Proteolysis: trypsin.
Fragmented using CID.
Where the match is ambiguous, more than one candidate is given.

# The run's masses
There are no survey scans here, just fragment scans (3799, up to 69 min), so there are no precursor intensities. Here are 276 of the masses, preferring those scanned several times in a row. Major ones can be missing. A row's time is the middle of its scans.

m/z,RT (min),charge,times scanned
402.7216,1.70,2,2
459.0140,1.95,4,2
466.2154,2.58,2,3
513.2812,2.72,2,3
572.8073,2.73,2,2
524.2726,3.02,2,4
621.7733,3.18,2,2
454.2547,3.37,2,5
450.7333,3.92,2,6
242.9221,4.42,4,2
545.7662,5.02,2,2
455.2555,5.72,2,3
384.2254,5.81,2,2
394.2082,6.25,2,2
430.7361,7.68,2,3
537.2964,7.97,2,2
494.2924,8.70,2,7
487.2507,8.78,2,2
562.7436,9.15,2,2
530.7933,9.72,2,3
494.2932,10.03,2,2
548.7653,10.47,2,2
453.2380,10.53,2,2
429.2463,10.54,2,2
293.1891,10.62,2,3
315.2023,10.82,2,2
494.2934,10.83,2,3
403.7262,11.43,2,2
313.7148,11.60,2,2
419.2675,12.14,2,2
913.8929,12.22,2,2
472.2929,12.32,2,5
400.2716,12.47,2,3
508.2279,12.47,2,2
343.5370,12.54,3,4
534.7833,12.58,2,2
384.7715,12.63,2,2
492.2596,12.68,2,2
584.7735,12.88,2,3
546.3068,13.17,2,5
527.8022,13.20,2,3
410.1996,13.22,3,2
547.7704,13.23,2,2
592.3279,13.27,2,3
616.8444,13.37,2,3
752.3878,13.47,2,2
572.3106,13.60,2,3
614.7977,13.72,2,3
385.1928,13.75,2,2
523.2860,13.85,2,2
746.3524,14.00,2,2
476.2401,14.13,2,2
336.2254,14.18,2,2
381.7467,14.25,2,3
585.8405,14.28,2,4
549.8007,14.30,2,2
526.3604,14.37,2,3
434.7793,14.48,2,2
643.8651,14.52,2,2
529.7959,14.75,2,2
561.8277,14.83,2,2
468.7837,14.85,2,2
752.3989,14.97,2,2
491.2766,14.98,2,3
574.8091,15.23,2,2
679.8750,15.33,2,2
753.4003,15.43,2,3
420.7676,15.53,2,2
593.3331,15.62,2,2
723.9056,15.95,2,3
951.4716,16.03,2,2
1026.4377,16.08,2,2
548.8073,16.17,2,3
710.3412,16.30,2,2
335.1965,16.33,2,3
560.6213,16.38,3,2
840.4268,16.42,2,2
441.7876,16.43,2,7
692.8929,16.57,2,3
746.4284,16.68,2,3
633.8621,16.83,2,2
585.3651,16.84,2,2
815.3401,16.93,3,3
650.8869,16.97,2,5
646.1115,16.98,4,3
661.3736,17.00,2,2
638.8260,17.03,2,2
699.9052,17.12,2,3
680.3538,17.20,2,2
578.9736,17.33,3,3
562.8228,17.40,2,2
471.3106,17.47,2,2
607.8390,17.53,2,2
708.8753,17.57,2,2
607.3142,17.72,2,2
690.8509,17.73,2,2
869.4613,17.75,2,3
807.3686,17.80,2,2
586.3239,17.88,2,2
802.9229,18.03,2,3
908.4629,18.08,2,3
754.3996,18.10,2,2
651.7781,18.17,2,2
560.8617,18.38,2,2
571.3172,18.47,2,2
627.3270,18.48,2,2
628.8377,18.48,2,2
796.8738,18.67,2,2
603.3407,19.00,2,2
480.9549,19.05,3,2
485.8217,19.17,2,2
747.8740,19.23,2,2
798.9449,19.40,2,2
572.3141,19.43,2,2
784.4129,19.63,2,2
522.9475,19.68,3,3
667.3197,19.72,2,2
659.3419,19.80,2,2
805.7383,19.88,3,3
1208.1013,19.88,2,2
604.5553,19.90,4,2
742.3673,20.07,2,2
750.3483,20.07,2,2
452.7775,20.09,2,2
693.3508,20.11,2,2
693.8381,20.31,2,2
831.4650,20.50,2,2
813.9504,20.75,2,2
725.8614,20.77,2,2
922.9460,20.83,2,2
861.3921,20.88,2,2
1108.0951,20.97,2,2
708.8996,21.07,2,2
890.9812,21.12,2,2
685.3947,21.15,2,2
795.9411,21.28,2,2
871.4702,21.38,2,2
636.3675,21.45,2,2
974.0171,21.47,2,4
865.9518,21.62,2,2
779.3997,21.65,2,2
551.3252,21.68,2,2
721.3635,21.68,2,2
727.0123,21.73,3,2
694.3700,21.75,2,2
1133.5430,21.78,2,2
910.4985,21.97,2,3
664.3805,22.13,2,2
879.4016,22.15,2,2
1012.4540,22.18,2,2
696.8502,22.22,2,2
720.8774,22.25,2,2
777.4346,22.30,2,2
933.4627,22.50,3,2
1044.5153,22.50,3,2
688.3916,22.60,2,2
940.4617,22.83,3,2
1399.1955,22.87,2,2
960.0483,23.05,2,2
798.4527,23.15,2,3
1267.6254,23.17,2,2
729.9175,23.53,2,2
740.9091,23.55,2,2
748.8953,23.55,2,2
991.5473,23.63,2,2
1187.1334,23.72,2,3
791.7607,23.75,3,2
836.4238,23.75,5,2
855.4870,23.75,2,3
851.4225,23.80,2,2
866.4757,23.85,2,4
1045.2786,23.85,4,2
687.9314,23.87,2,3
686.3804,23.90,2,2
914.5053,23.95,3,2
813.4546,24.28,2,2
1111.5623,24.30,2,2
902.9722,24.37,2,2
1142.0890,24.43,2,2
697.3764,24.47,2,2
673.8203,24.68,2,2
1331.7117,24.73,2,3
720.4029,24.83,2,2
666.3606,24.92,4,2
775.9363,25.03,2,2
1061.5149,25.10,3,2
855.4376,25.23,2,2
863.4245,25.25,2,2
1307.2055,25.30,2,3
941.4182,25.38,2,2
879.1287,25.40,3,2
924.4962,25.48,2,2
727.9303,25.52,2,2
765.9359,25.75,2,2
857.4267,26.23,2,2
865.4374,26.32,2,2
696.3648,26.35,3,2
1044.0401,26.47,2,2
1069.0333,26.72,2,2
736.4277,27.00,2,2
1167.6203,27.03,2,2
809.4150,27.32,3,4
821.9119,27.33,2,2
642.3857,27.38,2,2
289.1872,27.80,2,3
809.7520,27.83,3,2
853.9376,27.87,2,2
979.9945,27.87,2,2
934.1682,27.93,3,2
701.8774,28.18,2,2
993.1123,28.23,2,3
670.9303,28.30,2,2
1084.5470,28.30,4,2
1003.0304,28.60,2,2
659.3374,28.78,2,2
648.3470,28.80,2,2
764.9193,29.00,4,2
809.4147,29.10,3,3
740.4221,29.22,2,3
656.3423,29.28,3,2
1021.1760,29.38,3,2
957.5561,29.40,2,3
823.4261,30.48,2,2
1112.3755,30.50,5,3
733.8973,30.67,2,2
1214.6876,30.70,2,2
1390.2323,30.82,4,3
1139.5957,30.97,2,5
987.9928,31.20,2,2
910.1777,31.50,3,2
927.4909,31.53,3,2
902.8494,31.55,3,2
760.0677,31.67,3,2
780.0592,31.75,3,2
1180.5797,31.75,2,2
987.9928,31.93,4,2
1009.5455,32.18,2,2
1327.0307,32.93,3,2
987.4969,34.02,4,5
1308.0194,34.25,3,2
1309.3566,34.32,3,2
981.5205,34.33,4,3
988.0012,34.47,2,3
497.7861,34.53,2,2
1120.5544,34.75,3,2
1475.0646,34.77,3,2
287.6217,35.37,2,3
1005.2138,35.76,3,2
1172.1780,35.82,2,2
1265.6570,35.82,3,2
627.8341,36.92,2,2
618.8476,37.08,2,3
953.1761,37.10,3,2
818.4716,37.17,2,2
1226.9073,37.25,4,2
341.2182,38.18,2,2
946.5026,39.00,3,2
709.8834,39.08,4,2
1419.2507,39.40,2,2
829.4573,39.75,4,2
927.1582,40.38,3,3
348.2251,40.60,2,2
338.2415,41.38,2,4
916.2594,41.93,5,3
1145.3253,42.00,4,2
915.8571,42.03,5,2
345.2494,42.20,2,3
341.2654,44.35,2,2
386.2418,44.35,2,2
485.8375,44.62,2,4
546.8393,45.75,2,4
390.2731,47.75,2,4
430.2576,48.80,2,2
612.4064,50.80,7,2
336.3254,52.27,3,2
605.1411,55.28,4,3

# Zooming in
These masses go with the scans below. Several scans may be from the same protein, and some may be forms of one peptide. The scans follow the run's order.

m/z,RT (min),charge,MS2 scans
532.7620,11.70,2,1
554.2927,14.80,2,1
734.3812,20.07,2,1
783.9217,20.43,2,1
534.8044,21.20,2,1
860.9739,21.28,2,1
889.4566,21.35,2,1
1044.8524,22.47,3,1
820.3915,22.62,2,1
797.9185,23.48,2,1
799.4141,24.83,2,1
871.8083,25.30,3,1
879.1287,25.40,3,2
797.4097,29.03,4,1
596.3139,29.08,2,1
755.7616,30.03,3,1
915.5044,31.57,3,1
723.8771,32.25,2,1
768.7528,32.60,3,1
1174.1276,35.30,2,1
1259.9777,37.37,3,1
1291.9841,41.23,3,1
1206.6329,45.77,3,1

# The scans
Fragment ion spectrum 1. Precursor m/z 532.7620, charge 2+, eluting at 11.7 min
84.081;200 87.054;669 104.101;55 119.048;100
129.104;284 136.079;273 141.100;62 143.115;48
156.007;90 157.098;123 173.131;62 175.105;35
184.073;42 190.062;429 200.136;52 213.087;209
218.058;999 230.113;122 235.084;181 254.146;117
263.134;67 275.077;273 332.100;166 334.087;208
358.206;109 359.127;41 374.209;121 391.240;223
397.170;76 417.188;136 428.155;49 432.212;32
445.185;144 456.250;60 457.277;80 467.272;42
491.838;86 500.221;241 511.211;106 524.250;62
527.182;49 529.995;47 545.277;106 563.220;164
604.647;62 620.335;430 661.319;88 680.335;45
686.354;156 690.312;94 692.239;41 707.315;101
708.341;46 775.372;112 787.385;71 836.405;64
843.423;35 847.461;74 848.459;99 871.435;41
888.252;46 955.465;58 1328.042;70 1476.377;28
Best candidate: GC(+57.02)NLYVKPN, very high, 99%
From: Sperm acrosome associated 5 (LOC100061578, F6YP75)
Fragment assignments:
ion	m/z
immonium K-NH3	84.081
immonium N	87.054
a2	190.062
y2-NH3	213.087
b2	218.058
y2	230.113
b3	332.100
y3	358.206
a4	417.188
b4-NH3	428.155
b4	445.185
y4	457.277
p-NH3 2+	524.250
y5	620.335
b6	707.315
y7	847.461

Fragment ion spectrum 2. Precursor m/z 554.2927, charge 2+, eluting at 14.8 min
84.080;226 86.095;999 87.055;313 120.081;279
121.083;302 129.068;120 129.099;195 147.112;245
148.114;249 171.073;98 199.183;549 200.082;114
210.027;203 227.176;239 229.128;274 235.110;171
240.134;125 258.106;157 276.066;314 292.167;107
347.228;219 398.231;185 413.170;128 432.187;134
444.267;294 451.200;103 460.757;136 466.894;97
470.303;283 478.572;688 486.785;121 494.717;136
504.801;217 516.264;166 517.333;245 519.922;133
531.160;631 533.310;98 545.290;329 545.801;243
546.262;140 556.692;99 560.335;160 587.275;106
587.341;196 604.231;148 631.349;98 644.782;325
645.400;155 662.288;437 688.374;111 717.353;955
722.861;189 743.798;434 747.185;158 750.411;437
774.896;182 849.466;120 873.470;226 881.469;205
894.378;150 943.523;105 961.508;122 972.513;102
Best candidate: FSNNLQGSLK, high, 90%
Fragment assignments:
ion	m/z
immonium K-NH3	84.080
immonium L/I	86.095
immonium N	87.055
immonium F	120.081
y1	147.112
b2	235.110
y3	347.228
p-H2O 2+	545.290
y6	645.400
y8	873.470

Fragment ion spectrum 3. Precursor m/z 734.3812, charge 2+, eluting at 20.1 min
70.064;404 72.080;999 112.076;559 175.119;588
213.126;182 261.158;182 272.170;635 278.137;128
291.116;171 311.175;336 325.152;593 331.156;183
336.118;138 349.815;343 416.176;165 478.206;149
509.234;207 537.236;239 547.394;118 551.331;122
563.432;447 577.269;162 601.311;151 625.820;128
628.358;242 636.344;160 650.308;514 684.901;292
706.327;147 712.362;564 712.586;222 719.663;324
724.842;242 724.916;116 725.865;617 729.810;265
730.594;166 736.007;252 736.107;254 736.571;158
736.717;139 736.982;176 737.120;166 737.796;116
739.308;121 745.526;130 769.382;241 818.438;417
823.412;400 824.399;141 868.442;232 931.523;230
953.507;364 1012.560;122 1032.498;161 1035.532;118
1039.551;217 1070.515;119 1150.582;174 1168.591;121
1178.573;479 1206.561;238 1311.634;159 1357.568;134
Best candidate: not identified

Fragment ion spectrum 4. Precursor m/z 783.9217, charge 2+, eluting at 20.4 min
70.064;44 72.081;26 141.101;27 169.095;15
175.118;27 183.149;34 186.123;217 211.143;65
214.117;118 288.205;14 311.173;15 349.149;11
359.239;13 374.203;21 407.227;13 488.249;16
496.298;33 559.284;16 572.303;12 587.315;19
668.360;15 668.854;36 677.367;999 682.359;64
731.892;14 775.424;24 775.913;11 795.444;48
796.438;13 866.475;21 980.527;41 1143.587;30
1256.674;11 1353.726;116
Best candidate: NVPLYNAIGEHALR, very high, 99%
Fragment assignments:
ion	m/z
immonium P	70.064
immonium V	72.081
y1	175.118
int PL-CO	183.149
a2	186.123
int PL	211.143
b2	214.117
y2	288.205
b3	311.173
int YNA	349.149
y3	359.239
b4-NH3	407.227
int PLYN	488.249
y4	496.298
int PLYNA	559.284
y10 2+	572.303
b5	587.315
y12-H2O 2+	668.360
y12-NH3 2+	668.854
y12 2+	677.367
y6	682.359
y7	795.444
y8	866.475
y9	980.527
y10	1143.587
y11	1256.674
y12	1353.726

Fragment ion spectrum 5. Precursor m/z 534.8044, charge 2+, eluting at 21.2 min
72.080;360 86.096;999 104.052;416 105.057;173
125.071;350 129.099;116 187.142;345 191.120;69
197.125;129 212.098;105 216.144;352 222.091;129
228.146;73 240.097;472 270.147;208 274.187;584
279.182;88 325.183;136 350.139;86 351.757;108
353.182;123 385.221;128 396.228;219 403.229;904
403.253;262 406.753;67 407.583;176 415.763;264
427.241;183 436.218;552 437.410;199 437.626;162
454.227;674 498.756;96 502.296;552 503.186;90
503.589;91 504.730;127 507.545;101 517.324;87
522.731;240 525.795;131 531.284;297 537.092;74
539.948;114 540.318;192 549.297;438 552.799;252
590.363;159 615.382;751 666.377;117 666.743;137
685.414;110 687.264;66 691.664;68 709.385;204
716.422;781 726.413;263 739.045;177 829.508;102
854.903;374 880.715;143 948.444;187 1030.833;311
Best candidate: (-17.03)-QQLTLVEVR, very high, 99%
Fragment assignments:
ion	m/z
immonium V	72.080
immonium L/I	86.096
b2-H2O	222.091
b2	240.097
y2	274.187
a3	325.183
b3	353.182
y3-H2O	385.221
y3	403.229
y7-NH3 2+	406.753
b4-H2O	436.218
b4	454.227
y4	502.296
p-H2O 2+	525.795
b5-H2O	549.297
y5	615.382
b6	666.377
y6	716.422
y7	829.508

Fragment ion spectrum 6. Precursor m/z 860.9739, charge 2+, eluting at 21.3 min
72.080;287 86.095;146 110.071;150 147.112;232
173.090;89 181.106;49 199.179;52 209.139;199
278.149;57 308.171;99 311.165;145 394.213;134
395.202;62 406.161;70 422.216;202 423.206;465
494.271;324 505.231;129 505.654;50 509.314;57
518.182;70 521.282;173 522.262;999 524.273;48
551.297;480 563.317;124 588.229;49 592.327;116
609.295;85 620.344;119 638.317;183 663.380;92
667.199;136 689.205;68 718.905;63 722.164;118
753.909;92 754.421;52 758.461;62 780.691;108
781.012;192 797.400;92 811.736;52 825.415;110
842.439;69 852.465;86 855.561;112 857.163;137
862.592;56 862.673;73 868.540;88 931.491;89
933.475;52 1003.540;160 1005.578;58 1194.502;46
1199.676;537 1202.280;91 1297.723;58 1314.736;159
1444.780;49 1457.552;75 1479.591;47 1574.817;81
Best candidate: unassigned

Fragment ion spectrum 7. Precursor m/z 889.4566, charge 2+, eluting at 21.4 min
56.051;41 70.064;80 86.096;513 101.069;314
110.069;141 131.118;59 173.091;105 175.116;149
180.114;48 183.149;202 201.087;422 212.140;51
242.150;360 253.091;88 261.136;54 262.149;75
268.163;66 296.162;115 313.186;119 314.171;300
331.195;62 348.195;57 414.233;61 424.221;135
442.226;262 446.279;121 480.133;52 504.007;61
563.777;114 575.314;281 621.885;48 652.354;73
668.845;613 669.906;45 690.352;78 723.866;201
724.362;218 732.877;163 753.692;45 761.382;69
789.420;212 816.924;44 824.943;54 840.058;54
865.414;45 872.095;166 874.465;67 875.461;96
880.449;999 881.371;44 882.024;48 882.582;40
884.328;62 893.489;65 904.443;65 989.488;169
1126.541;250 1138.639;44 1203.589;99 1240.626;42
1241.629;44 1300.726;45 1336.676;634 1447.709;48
Best candidate: EALQPIHDLADEAISR, very high, 99%
Fragment assignments:
ion	m/z
immonium P	70.064
immonium L/I	86.096
immonium Q	101.069
immonium H	110.069
a2	173.091
y1	175.116
b2	201.087
int LQ	242.150
int HD	253.091
y2	262.149
b3-H2O	296.162
int ALQ	313.186
b3	314.171
a4	414.233
b4-H2O	424.221
b4	442.226
y4	446.279
y10 2+	563.777
y5	575.314
b6	652.354
y12 2+	668.845
y6	690.352
y13-H2O 2+	723.866
y13-NH3 2+	724.362
y13 2+	732.877
y7	761.382
b7	789.420
y15 2+	824.943
y8	874.465
p-H2O 2+	880.449
b8	904.443
y9	989.488
y10	1126.541
b11	1203.589
y12	1336.676
y13-NH3	1447.709

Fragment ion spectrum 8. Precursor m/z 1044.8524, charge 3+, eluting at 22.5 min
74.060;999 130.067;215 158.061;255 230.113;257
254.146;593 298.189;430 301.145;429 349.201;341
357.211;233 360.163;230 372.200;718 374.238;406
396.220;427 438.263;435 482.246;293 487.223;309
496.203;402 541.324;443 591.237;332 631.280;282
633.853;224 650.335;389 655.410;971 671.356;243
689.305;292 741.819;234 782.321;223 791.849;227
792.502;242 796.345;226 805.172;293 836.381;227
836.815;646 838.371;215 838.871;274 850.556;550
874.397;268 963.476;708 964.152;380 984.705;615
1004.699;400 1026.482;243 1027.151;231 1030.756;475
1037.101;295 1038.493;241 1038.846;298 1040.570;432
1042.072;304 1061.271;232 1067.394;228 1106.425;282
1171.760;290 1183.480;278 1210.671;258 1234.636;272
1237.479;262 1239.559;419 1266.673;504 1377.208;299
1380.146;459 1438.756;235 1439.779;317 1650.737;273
Best candidate: WGKDC(+57.02)QDYQVATQIATGQFAAHPAIQVK selected as M+1, low, 60%
Fragment assignments:
ion	m/z
y1 2+	74.060
int ATG	230.113
y3-NH3	357.211
b3	372.200
y3	374.238
b4	487.223
y5-NH3	541.324
b9 2+	591.237
y12 2+	633.853
y6	655.410
b13-NH3 2+	782.321
b14-H2O 2+	838.371
b14-NH3 2+	838.871
b15-NH3 2+	874.397
y26 3+	963.476
p-H2O 3+	1038.493
p-NH3 3+	1038.846
y23-NH3 2+	1234.636
y12	1266.673
y14	1438.756

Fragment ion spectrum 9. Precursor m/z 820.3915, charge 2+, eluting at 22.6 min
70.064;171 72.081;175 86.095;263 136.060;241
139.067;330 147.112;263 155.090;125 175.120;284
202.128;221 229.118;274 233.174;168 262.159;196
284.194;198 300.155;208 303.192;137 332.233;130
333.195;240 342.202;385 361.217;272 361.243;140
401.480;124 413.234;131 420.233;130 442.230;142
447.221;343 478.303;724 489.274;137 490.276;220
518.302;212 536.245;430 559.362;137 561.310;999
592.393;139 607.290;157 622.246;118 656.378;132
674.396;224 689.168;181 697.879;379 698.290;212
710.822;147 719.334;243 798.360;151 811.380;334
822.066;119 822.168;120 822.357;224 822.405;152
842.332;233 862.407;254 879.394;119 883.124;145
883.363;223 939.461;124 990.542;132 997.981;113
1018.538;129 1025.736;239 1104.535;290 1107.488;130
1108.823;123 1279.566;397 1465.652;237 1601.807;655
Best candidate: AVLVDLEPGTMDSVR plus a potassium ion in place of a proton (+37.956 Da), site not determined, very low, 30%
From: Tubulin beta chain (TUBB4A, A0A3Q2H3R5), if the peptide is right
Fragment assignments:
ion	m/z
immonium P	70.064
immonium V	72.081
immonium L/I	86.095
y1	175.120
b3	284.194
y3	361.217
b5	536.245
y5	607.290
p-H2O 2+	811.380
y8	862.407
y10	1104.535
b12	1279.566
b14	1465.652

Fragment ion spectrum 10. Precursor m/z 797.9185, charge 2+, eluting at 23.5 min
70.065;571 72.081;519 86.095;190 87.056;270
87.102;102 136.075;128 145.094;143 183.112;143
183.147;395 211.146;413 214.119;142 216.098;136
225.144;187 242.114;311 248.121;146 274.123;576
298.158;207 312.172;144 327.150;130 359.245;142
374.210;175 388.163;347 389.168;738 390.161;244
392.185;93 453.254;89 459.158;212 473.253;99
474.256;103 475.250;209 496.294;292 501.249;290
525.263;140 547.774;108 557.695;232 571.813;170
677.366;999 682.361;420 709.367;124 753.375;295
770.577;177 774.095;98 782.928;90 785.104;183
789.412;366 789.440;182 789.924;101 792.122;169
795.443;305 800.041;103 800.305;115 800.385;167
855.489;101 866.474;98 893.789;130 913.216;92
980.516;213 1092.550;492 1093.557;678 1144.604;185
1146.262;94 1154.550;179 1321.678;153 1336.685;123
Against scan 4, the neutral mass is about 27.99 Da heavier. Recurring here: scan 4's y3, y4, y6, y7, y8, y9 and y12 2+. Moved by the same mass: scan 4's b2 to 242.114.
Best candidate: (+27.99)-NVPLYNAIGEHALR, moderate, 70%
Fragment assignments:
ion	m/z
immonium P	70.065
immonium V	72.081
immonium L/I	86.095
immonium N	87.056
immonium Y	136.075
a2	214.119
b2	242.114
y3	359.245
y4	496.294
y12 2+	677.366
y6	682.361
p-NH3 2+	789.412
y7	795.443
b7	800.385
y8	866.474
y9	980.516
y12-NH3	1336.685

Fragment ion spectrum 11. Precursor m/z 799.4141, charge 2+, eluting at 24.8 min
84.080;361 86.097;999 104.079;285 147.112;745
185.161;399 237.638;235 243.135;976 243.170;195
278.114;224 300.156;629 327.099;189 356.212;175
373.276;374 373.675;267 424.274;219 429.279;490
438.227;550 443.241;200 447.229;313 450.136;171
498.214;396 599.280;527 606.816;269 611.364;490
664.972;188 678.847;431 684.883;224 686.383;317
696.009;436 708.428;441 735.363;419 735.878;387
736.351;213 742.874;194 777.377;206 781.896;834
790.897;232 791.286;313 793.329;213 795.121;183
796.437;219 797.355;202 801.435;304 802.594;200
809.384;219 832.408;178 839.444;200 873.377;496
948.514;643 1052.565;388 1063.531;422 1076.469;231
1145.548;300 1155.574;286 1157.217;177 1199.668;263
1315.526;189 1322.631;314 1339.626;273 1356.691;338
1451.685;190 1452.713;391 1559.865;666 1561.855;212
Best candidate: LEISGLPENAYLLK and a potassium ion in place of a proton (+37.956 Da), position not fixed by the fragments, low, 40%
Fragment assignments:
ion	m/z
immonium K-NH3	84.080
immonium L/I	86.097
y1	147.112
b2	243.135
y2-NH3	243.170
b3	356.212
y3	373.276
b4	443.241
y13 2+	742.874
p-NH3 2+	790.897
y10	1155.574
b13	1451.685

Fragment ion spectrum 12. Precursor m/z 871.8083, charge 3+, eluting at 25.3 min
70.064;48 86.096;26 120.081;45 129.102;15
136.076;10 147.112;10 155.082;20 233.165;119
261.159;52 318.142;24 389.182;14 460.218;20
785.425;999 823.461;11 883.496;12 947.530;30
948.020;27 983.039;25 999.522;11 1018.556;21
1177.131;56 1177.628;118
Best candidate: FLPGYAAGASELPLKVHETAVMALK, high, 90%
Fragment assignments:
ion	m/z
immonium P	70.064
immonium L/I	86.096
immonium F	120.081
y1-H2O	129.102
immonium Y	136.076
y1	147.112
a2	233.165
b2	261.159
int PGY	318.142
int PGYA	389.182
int PGYAA	460.218
y16 2+	883.496
y18 2+	947.530
y19 2+	983.039
y9	999.522
y20 2+	1018.556
y23 2+	1177.131
b23 2+	1177.628

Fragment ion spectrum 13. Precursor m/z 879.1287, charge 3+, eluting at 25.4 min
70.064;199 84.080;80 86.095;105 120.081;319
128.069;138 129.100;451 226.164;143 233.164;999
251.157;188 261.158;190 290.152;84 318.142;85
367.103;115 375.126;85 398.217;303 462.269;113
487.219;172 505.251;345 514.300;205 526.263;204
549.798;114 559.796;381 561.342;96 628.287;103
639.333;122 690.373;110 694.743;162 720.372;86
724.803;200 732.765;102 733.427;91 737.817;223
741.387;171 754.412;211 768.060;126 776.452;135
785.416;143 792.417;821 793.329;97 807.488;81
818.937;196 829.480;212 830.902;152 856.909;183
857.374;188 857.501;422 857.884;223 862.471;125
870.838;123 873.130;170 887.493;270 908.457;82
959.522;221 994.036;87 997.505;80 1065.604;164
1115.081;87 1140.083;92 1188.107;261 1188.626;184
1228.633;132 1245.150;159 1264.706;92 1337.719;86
Best candidate: FLPGYAAGASELPLKVHETAVMALK with a sodium ion in place of a proton (+21.982 Da) (unlocalised), low, 40%
Fragment assignments:
ion	m/z
immonium P	70.064
immonium K-NH3	84.080
immonium L/I	86.095
immonium F	120.081
a2	233.164
b2	261.158
y4	462.269
y10 2+	549.798
y5	561.342
b7	720.372
y7	733.427
y23 3+	792.417
b16 2+	818.937
y8	862.471
p-H2O 3+	873.130
y19 2+	994.036
y23 2+	1188.107
b24 2+	1245.150

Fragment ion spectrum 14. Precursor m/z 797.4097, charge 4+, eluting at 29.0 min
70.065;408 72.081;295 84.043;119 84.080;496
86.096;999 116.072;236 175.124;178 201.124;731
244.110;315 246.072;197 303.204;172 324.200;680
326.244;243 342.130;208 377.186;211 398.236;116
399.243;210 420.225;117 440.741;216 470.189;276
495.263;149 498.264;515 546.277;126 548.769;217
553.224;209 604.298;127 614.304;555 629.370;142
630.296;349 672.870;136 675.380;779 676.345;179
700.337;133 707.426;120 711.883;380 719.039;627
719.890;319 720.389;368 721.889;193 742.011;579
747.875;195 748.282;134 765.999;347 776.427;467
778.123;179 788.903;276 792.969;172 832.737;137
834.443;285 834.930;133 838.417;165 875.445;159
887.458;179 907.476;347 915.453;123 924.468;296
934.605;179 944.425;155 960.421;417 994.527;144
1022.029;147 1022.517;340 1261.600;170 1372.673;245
Best candidate: LRELYPDEQDLFDIVLMTNNHAQVGVR selected as M+1, high, 90%
From: 5'-nucleotidase, cytosolic IB (NT5C1B, F7AJ59)
Fragment assignments:
ion	m/z
immonium P	70.065
immonium V	72.081
immonium E-H2O	84.043
immonium L/I	86.096
int IVL	326.244
int PDE	342.130
y8 2+	440.741
int PDEQ	470.189
y6	629.370
b10 2+	630.296
b5	675.380
y13 2+	719.890
y13 2+ iso1	720.389
y14 2+	776.427
b7	887.458
y16 2+	907.476
b15-NH3 2+	915.453
y9	994.527
b11	1372.673

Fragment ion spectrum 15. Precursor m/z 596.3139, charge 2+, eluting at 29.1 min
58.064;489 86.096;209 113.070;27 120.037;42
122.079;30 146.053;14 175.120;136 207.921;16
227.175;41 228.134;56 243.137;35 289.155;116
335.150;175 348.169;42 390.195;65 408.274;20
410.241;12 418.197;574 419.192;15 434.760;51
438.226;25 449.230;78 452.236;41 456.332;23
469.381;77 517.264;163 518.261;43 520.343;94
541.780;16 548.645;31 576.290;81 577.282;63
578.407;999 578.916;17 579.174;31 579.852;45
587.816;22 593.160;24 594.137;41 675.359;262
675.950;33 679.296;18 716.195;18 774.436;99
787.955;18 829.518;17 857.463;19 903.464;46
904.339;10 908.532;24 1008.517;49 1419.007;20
Best candidate: (+27.99)-FLEVVQLC(+57.02)R, high, 90%
Fragment assignments:
ion	m/z
immonium L/I	86.096
y1	175.120
int VQ	228.134
b2	289.155
y2	335.150
a3	390.195
b3	418.197
y7 2+	452.236
b4	517.264
y4	576.290
y5	675.359
y6	774.436
b7	857.463
y7	903.464

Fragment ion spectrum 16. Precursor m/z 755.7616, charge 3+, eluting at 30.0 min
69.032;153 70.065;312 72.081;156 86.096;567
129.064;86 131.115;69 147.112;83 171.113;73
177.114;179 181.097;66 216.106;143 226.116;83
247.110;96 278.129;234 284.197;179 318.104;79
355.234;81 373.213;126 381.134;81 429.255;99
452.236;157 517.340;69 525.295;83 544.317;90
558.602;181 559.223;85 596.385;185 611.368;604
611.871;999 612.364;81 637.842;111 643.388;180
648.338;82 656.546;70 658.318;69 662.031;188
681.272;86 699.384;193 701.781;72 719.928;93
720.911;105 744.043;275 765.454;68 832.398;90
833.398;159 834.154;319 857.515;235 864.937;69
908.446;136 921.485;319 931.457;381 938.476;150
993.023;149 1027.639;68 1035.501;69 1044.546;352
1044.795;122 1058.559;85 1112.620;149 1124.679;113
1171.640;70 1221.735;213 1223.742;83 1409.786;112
Best candidate: ERNFLGDVIPPGITIVAQAVR, high, 90%
Fragment assignments:
ion	m/z
immonium P	70.065
immonium V	72.081
immonium L/I	86.096
int IVA	284.197
y5	544.317
y12 2+	611.368
y6	643.388
b12 2+	648.338
b7	832.398
y8	857.515
b8	931.457
y10	1027.639
b9	1044.546
y11	1124.679
y12	1221.735

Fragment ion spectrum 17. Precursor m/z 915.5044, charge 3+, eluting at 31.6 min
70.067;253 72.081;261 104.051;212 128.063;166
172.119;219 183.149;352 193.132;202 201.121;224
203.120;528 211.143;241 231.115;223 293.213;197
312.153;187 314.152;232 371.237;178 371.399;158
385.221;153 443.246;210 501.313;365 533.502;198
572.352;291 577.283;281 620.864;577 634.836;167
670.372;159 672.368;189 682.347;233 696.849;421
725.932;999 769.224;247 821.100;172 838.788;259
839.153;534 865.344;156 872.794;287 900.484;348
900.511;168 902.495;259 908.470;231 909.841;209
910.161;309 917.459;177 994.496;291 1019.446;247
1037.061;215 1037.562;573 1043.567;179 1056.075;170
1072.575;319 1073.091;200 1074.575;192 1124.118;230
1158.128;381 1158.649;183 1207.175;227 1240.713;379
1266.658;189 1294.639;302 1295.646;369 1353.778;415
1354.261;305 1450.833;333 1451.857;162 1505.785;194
Best candidate: MVTVGIASTSPVLPLPDVM(+15.99)LLARPTK and a sodium ion in place of a proton (+21.982 Da), position not fixed by the fragments, low, 40%
From: Golgi associated RAB2B interactor family member 3 (GARIN3, A0A9L0SY79), if the peptide is right
Fragment assignments:
ion	m/z
immonium P	70.067
immonium V	72.081
immonium M	104.051
a2	203.120
b2	231.115
b3-H2O	314.152
y4	501.313
y5	572.352
b7	672.368
p-NH3 3+	909.841
y19 2+	1037.061
y20 2+	1072.575
y23 2+	1207.175

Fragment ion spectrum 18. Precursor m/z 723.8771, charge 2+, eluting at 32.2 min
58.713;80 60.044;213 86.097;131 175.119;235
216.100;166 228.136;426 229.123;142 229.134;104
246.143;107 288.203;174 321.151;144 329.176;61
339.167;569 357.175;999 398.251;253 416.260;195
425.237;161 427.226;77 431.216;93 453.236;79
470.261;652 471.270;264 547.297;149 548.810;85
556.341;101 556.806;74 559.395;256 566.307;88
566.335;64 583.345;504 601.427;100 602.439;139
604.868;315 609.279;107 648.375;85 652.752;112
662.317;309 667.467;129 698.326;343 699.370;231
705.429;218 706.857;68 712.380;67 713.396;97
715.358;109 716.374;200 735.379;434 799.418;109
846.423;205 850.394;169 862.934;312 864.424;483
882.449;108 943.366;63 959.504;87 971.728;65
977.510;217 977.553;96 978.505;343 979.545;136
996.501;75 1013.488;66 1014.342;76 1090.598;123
Best candidate: (+27.99)-LSQLLESTMQIR, high, 90%
Fragment assignments:
ion	m/z
immonium S	60.044
immonium L/I	86.097
y1	175.119
int SQ	216.100
b2	229.123
y2	288.203
a3	329.176
b3-H2O	339.167
b3	357.175
y3-H2O	398.251
y3	416.260
int LEST	431.216
b4-NH3	453.236
b4	470.261
y4	547.297
b5	583.345
b6	712.380
y6	735.379
b7	799.418
y7-H2O	846.423
y7	864.424
b8-H2O	882.449
y8-H2O	959.504
y8	977.510
b9-H2O	1013.488
y9	1090.598

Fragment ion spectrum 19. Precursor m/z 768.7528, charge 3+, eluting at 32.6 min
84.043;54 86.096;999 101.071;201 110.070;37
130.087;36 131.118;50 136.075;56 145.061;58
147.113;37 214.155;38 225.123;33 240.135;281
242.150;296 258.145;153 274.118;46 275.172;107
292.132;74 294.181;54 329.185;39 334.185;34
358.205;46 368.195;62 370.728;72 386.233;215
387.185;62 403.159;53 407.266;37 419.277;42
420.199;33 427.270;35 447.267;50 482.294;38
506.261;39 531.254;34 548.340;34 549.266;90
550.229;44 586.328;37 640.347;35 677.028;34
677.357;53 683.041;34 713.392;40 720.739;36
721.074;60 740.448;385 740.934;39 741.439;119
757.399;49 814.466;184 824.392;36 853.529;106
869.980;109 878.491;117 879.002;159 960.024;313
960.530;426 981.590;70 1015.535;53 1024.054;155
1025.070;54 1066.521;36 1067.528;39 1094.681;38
Best candidate: GSLQYQFGSELLQLPVHLFK, very high, 99%
Fragment assignments:
ion	m/z
immonium L/I	86.096
immonium Q	101.071
immonium H	110.070
y1-NH3	130.087
immonium Y	136.075
b2	145.061
y1	147.113
int LQ-CO	214.155
b3-H2O	240.135
int LQ	242.150
b3	258.145
int QY	292.132
y2	294.181
int SLQ	329.185
int PVH	334.185
b4-H2O	368.195
y6 2+	370.728
int GSEL	387.185
y3	407.266
y7 2+	427.270
b5-H2O	531.254
b5	549.266
y17 3+	683.041
y18 3+	720.739
y18 3+ iso1	721.074
y6	740.448
y13 2+	740.934
y14 2+	814.466
b7	824.392
y7	853.529
y15-NH3 2+	869.980
y15 2+	878.491
y16 2+	960.024
y16 2+ iso1	960.530
y8	981.590
y17-NH3 2+	1015.535
y17 2+	1024.054
y9	1094.681

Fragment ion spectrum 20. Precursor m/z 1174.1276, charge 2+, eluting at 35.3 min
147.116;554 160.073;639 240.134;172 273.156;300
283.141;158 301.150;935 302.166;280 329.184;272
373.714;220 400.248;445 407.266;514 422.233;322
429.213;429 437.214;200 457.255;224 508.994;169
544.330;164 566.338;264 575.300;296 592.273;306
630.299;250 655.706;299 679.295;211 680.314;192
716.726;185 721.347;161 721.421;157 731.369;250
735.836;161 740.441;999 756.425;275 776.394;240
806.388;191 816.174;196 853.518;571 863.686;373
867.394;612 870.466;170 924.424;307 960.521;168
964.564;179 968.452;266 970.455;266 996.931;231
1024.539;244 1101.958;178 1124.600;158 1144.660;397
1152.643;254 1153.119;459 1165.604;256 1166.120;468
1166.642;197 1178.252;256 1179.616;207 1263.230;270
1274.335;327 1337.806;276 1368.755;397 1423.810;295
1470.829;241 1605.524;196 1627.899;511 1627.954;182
Relative to scan 19, this peptide measures about 43.00 Da heavier. Shared peaks include that scan's y3, y6 and y7. Moved by the same mass: scan 19's b3 to 301.150, b5 to 592.273, b7 to 867.394.
Best candidate: (+43.01)-GSLQYQFGSELLQLPVHLFK, high, 85%
Fragment assignments:
ion	m/z
a2	160.073
a3	273.156
b3-H2O	283.141
b3	301.150
int SLQ	329.184
y3	407.266
b4	429.213
y4	544.330
b5	592.273
y6	740.441
y7	853.518
b7	867.394
b8	924.424
y8-NH3	964.564
p-NH3 2+	1165.604
y12	1423.810
y14	1627.899

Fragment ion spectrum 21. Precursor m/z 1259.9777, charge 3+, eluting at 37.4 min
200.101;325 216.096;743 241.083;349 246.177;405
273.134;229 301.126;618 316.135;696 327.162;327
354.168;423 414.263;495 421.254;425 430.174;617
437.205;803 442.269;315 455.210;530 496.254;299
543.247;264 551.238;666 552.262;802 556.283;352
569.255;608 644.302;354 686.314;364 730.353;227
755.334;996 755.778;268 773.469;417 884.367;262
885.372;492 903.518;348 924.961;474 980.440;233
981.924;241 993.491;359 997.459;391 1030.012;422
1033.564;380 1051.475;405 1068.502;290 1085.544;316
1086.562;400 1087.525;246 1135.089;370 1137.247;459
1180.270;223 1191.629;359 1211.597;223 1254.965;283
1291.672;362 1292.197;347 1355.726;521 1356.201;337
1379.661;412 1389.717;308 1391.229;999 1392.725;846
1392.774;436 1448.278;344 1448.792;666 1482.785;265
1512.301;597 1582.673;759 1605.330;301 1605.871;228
Best candidate: (-17.03)-QELTNWEIAQTVLVALHSSSPTQEVMEEATLIVK, very high, 99%
Fragment assignments:
ion	m/z
int AQ	200.101
int TN	216.096
b2	241.083
y2	246.177
int NW-CO	273.134
int NW	301.126
b3	354.168
int VALH	421.254
int NWE	430.174
b4-H2O	437.205
b4	455.210
b5-H2O	551.238
b5	569.255
int PTQEVM	686.314
b6	755.334
y7	773.469
b7	884.367
y17 2+	924.961
b8-NH3	980.440
y18 2+	993.491
b8	997.459
y9	1033.564
b9-NH3	1051.475
b9	1068.502
y20 2+	1085.544
b20-NH3 2+	1087.525
y21 2+	1135.089
y22 2+	1191.629
y24 2+	1291.672
y25 2+	1355.726
b12-NH3	1379.661
y12	1389.717
y26 2+	1391.229
y28 2+	1512.301
y29 2+	1605.330

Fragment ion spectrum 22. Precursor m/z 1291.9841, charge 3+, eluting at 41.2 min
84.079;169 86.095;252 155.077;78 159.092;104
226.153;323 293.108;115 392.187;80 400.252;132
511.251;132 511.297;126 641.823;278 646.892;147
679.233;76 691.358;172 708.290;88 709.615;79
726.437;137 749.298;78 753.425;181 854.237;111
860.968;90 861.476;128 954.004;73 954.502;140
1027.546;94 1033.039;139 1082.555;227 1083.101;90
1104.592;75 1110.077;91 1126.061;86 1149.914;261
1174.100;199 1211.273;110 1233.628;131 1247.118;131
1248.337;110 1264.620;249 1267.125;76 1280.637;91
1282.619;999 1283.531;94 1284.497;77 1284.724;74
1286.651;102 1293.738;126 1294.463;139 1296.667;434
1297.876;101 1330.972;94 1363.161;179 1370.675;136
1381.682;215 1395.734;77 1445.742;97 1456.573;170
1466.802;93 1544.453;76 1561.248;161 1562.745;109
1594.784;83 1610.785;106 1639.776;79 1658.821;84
Best candidate: LEWPKVPSNVRSVVEWFYEFVPGAAFMLGFSER, low, 60%
Fragment assignments:
ion	m/z
immonium K-NH3	84.079
immonium L/I	86.095
immonium W	159.092
int WPKV	511.297
y12 2+	641.823
y13 2+	691.358
b6	753.425
b15 2+	860.968
b15 2+ iso1	861.476
b16 2+	954.004
b16 2+ iso1	954.502
b17 2+	1027.546
y31 3+	1211.273
b20 2+	1247.118
y12-H2O	1264.620
y12	1282.619
b21 2+	1296.667
y13	1381.682
y27 2+	1561.248
y28 2+	1610.785
y15-H2O	1639.776

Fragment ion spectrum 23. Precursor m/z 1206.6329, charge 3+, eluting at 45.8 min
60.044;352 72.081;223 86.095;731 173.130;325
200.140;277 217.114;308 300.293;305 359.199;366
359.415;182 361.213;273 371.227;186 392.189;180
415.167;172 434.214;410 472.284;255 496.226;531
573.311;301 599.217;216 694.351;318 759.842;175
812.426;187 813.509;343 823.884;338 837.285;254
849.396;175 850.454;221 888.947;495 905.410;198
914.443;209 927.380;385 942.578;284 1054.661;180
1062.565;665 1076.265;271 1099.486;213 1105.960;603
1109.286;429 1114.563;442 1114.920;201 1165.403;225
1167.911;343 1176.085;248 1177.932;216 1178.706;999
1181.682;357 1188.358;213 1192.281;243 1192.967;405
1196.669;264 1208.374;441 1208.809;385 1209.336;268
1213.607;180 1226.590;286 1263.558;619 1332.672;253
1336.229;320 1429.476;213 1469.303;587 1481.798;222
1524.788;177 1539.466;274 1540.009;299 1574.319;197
Best candidate: YLDMGTTQVSLATIESILMMTLELEKLVLPSR and a sodium ion in place of a proton (+21.982 Da), position not fixed by the fragments, low, 40%
From: LRRC37A/B like protein 1 C-terminal domain-containing protein (LOC100063851, A0A9L0T5T2), if the peptide is right
Fragment assignments:
ion	m/z
immonium S	60.044
immonium V	72.081
immonium L/I	86.095
y3	359.199
b3	392.189
y4	472.284
y9	1054.661
y18 2+	1062.565
y21-NH3 2+	1196.669
y26 2+	1469.303

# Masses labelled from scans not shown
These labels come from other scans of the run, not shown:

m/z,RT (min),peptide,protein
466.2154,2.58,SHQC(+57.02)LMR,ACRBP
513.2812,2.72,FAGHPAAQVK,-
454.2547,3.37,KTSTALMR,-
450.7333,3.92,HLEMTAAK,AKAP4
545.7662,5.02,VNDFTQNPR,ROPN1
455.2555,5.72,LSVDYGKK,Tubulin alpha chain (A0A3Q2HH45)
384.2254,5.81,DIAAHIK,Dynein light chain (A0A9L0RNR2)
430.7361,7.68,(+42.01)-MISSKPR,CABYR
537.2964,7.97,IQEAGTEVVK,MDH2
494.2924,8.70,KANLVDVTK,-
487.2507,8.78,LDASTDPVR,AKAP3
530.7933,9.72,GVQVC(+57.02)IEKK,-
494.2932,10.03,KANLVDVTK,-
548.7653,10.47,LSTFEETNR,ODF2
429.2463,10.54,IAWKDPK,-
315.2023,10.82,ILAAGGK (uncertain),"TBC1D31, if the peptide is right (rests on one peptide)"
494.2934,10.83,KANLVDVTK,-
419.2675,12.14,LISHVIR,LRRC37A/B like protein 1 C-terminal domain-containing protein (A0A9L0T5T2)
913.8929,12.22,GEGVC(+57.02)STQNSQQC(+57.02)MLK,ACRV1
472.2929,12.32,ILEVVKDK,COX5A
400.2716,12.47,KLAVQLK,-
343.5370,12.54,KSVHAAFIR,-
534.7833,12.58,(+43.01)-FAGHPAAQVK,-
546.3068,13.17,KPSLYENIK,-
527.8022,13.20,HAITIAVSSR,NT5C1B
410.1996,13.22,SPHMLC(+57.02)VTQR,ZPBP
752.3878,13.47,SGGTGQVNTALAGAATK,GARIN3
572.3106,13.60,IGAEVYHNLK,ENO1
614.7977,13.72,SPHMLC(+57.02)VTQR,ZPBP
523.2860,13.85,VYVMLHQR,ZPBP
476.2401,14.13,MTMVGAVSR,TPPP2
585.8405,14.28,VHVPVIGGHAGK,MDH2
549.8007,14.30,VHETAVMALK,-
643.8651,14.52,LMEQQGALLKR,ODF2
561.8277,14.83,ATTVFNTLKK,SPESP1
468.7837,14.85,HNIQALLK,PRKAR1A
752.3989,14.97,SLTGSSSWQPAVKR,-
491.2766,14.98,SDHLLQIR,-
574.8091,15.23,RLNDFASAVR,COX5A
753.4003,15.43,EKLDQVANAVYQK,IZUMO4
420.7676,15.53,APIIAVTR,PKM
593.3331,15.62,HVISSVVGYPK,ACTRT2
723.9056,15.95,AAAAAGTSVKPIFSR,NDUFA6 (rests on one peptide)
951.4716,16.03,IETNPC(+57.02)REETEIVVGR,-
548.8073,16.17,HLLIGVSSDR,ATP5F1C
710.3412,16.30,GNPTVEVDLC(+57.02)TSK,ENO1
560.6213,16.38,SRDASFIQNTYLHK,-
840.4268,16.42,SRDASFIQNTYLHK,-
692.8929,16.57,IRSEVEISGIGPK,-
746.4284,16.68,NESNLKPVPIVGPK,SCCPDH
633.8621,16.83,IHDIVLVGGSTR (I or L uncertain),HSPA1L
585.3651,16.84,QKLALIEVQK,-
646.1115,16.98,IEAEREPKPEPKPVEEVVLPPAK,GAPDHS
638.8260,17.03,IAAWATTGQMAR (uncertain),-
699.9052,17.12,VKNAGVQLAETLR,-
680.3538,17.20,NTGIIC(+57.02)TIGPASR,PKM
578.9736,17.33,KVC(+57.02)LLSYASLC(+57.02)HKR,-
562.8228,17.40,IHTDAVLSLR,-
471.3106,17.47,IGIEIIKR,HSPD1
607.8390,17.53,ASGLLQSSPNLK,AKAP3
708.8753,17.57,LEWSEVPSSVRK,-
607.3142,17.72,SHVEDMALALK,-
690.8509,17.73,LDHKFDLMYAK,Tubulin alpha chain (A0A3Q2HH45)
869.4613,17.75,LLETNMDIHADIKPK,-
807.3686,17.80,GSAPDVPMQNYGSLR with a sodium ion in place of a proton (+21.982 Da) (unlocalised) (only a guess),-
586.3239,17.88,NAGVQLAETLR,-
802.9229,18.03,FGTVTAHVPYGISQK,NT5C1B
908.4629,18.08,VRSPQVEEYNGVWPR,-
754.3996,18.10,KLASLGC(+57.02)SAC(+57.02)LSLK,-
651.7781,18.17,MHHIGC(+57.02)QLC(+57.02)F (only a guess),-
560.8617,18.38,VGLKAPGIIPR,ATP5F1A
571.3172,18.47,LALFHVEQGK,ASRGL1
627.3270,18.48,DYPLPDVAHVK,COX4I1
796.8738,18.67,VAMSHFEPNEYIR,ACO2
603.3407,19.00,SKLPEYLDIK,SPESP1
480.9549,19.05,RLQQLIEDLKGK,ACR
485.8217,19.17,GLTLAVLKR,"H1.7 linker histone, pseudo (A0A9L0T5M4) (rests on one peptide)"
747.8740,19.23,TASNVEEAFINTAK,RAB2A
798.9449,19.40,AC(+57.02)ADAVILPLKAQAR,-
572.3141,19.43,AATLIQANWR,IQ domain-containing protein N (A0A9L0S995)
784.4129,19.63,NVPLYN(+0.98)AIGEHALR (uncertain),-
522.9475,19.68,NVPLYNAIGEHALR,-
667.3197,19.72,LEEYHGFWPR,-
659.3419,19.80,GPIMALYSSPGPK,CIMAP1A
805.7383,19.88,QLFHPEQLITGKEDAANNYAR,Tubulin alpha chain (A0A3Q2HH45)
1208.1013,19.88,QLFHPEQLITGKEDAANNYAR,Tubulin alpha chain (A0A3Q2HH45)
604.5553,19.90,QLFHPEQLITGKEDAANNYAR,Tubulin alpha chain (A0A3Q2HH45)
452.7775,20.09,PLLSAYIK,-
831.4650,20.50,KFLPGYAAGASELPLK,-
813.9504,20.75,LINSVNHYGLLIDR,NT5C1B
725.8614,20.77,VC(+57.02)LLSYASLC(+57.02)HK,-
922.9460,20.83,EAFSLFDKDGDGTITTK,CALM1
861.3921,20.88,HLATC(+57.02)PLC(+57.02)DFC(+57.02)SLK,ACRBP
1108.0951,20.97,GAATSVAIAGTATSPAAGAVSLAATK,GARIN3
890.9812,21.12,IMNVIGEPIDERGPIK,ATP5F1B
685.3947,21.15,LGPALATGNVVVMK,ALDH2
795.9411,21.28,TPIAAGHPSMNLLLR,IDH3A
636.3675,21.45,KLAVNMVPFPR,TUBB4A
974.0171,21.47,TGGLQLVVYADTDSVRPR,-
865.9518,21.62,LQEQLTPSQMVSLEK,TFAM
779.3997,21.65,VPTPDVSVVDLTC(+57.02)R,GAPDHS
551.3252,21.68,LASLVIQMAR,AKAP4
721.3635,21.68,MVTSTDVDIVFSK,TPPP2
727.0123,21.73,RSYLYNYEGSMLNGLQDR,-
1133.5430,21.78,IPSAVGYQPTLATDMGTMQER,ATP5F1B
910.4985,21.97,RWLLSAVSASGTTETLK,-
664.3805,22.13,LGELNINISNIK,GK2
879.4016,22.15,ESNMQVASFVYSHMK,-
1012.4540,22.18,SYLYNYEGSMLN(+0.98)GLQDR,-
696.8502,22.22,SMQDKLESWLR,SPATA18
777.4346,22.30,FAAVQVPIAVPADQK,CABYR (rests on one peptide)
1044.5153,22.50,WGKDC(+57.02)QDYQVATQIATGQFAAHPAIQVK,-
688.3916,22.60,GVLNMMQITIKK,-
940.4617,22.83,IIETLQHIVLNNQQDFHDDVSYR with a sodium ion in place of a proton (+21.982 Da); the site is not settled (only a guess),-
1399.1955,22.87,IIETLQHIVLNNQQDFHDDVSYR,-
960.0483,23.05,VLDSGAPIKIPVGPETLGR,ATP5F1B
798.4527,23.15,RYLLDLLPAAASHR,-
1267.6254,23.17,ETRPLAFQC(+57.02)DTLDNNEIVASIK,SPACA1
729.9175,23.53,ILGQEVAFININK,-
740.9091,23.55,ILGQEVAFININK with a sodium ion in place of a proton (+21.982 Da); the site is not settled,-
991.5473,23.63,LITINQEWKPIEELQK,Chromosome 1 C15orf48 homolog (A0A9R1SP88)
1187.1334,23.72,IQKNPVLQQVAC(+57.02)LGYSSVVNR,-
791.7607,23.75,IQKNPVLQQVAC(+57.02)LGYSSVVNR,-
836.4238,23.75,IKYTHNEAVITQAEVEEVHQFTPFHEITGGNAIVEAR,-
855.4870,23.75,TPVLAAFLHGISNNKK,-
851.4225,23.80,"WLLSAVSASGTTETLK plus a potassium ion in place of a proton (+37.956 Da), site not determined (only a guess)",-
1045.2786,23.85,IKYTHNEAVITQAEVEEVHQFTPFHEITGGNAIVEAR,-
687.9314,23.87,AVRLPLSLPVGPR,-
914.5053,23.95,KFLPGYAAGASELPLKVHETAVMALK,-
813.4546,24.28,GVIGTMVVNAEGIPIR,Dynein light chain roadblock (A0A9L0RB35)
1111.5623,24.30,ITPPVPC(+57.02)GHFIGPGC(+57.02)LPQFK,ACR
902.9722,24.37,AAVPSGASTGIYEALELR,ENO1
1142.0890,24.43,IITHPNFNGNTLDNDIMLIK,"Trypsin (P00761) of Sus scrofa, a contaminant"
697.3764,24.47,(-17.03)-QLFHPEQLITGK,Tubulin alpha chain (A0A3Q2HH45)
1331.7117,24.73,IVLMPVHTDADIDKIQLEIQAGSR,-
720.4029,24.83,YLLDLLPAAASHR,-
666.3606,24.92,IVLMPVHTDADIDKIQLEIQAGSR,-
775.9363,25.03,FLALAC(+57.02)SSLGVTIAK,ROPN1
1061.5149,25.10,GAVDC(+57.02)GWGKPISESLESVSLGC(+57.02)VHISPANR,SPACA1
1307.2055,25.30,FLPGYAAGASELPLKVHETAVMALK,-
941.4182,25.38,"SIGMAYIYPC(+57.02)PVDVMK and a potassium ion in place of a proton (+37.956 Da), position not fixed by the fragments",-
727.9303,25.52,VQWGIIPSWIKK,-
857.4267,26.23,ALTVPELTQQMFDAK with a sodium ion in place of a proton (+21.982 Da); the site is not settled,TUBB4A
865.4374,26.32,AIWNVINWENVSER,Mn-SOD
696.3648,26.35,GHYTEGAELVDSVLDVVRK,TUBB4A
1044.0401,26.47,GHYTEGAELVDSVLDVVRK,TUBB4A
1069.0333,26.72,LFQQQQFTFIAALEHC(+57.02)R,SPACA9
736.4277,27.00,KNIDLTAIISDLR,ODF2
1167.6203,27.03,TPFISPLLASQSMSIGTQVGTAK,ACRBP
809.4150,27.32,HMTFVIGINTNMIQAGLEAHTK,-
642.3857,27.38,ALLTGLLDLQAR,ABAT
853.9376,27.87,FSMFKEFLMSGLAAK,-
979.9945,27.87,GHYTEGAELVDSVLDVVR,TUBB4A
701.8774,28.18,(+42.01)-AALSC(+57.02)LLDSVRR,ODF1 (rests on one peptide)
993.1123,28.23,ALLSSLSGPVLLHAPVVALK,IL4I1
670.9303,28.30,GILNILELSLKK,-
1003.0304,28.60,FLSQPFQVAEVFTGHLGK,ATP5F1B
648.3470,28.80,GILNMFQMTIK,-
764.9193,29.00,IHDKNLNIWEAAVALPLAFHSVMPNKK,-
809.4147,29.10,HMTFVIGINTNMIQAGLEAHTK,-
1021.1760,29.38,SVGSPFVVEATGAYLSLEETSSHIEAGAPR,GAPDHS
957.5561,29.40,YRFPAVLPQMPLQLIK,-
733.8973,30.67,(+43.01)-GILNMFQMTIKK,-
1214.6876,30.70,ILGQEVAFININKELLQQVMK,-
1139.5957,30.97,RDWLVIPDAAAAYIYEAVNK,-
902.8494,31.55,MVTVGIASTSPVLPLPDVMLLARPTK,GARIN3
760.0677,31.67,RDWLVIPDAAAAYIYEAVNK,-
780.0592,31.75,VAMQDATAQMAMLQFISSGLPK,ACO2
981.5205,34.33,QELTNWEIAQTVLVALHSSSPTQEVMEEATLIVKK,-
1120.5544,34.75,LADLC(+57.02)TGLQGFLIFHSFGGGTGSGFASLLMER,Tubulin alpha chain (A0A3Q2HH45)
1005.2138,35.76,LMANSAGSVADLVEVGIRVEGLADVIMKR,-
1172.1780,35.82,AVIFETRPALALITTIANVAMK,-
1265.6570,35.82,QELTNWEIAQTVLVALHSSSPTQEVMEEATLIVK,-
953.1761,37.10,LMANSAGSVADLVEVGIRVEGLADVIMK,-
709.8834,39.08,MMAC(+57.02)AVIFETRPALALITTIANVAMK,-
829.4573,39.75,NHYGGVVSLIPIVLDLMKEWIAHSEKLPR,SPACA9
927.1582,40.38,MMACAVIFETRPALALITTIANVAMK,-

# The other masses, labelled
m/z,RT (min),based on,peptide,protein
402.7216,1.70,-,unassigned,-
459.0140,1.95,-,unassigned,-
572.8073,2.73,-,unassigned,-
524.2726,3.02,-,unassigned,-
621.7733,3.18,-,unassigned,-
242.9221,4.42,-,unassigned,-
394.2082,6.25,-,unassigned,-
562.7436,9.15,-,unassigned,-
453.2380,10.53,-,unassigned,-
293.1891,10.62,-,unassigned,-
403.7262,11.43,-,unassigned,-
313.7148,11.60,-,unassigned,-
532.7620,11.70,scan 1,GC(+57.02)NLYVKPN,Sperm acrosome associated 5 (F6YP75)
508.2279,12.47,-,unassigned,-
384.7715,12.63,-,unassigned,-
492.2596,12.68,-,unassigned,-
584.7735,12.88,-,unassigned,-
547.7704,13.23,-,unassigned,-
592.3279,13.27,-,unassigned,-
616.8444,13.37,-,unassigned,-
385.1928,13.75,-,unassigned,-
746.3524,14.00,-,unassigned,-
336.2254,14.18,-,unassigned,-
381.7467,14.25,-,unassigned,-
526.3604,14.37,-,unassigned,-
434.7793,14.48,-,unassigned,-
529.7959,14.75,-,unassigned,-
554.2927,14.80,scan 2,FSNNLQGSLK,-
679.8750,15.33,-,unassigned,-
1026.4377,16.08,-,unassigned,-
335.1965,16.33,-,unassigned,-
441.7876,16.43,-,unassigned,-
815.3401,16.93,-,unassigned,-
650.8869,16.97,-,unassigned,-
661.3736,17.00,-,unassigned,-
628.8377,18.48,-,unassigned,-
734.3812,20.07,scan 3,unassigned,-
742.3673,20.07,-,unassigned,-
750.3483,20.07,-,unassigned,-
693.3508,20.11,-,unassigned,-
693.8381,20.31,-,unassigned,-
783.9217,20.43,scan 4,NVPLYNAIGEHALR,-
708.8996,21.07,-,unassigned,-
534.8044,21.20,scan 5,(-17.03)-QQLTLVEVR,-
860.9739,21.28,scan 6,unassigned,-
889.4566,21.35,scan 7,EALQPIHDLADEAISR,-
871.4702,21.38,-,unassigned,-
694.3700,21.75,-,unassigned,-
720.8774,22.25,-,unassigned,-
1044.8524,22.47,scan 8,WGKDC(+57.02)QDYQVATQIATGQFAAHPAIQVK selected as M+1 (uncertain),-
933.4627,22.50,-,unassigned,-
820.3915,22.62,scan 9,"AVLVDLEPGTMDSVR, carrying a potassium ion in place of a proton (+37.956 Da) at an undetermined site (only a guess)","TUBB4A, if the peptide is right"
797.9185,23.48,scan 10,(+27.99)-NVPLYNAIGEHALR (uncertain),-
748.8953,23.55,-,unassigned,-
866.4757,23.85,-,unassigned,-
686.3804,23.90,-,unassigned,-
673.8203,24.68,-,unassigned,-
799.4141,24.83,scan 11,"LEISGLPENAYLLK, carrying a potassium ion in place of a proton (+37.956 Da) at an undetermined site (only a guess)",-
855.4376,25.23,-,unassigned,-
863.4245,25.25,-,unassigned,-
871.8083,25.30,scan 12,FLPGYAAGASELPLKVHETAVMALK,-
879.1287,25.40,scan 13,"FLPGYAAGASELPLKVHETAVMALK and a sodium ion in place of a proton (+21.982 Da), position not fixed by the fragments (only a guess)",-
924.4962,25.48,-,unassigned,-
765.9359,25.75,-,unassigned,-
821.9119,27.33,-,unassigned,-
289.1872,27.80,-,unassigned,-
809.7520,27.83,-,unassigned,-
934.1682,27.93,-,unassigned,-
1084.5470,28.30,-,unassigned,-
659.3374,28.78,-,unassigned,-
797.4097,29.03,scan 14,LRELYPDEQDLFDIVLMTNNHAQVGVR selected as M+1,NT5C1B
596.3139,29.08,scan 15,(+27.99)-FLEVVQLC(+57.02)R,-
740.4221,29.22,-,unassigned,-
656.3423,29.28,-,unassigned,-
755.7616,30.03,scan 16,ERNFLGDVIPPGITIVAQAVR,-
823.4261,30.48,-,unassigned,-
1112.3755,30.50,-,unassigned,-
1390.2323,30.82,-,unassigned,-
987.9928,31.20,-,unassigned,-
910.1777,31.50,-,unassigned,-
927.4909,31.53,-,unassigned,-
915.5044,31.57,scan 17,"MVTVGIASTSPVLPLPDVM(+15.99)LLARPTK plus a sodium ion in place of a proton (+21.982 Da), site not determined (only a guess)","GARIN3, if the peptide is right"
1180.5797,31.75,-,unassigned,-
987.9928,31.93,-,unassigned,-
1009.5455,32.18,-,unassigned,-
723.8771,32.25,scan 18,(+27.99)-LSQLLESTMQIR,-
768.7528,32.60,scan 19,GSLQYQFGSELLQLPVHLFK,-
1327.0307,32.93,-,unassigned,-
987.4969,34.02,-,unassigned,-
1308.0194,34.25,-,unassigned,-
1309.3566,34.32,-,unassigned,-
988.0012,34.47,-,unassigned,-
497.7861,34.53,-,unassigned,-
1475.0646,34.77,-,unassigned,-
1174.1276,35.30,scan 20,(+43.01)-GSLQYQFGSELLQLPVHLFK,-
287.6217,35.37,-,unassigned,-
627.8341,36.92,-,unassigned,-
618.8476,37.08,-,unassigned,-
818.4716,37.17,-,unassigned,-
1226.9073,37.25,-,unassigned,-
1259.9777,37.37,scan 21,(-17.03)-QELTNWEIAQTVLVALHSSSPTQEVMEEATLIVK,-
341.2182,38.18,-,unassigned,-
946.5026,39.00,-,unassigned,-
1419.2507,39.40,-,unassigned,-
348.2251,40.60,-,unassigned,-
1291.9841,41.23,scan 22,LEWPKVPSNVRSVVEWFYEFVPGAAFMLGFSER (uncertain),-
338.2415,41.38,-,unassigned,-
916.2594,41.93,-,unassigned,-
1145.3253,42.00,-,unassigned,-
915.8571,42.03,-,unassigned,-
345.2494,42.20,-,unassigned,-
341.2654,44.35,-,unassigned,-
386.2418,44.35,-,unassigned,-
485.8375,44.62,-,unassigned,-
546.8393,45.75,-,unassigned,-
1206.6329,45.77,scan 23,"YLDMGTTQVSLATIESILMMTLELEKLVLPSR, carrying a sodium ion in place of a proton (+21.982 Da) at an undetermined site (only a guess)","LRRC37A/B like protein 1 C-terminal domain-containing protein (A0A9L0T5T2), if the peptide is right"
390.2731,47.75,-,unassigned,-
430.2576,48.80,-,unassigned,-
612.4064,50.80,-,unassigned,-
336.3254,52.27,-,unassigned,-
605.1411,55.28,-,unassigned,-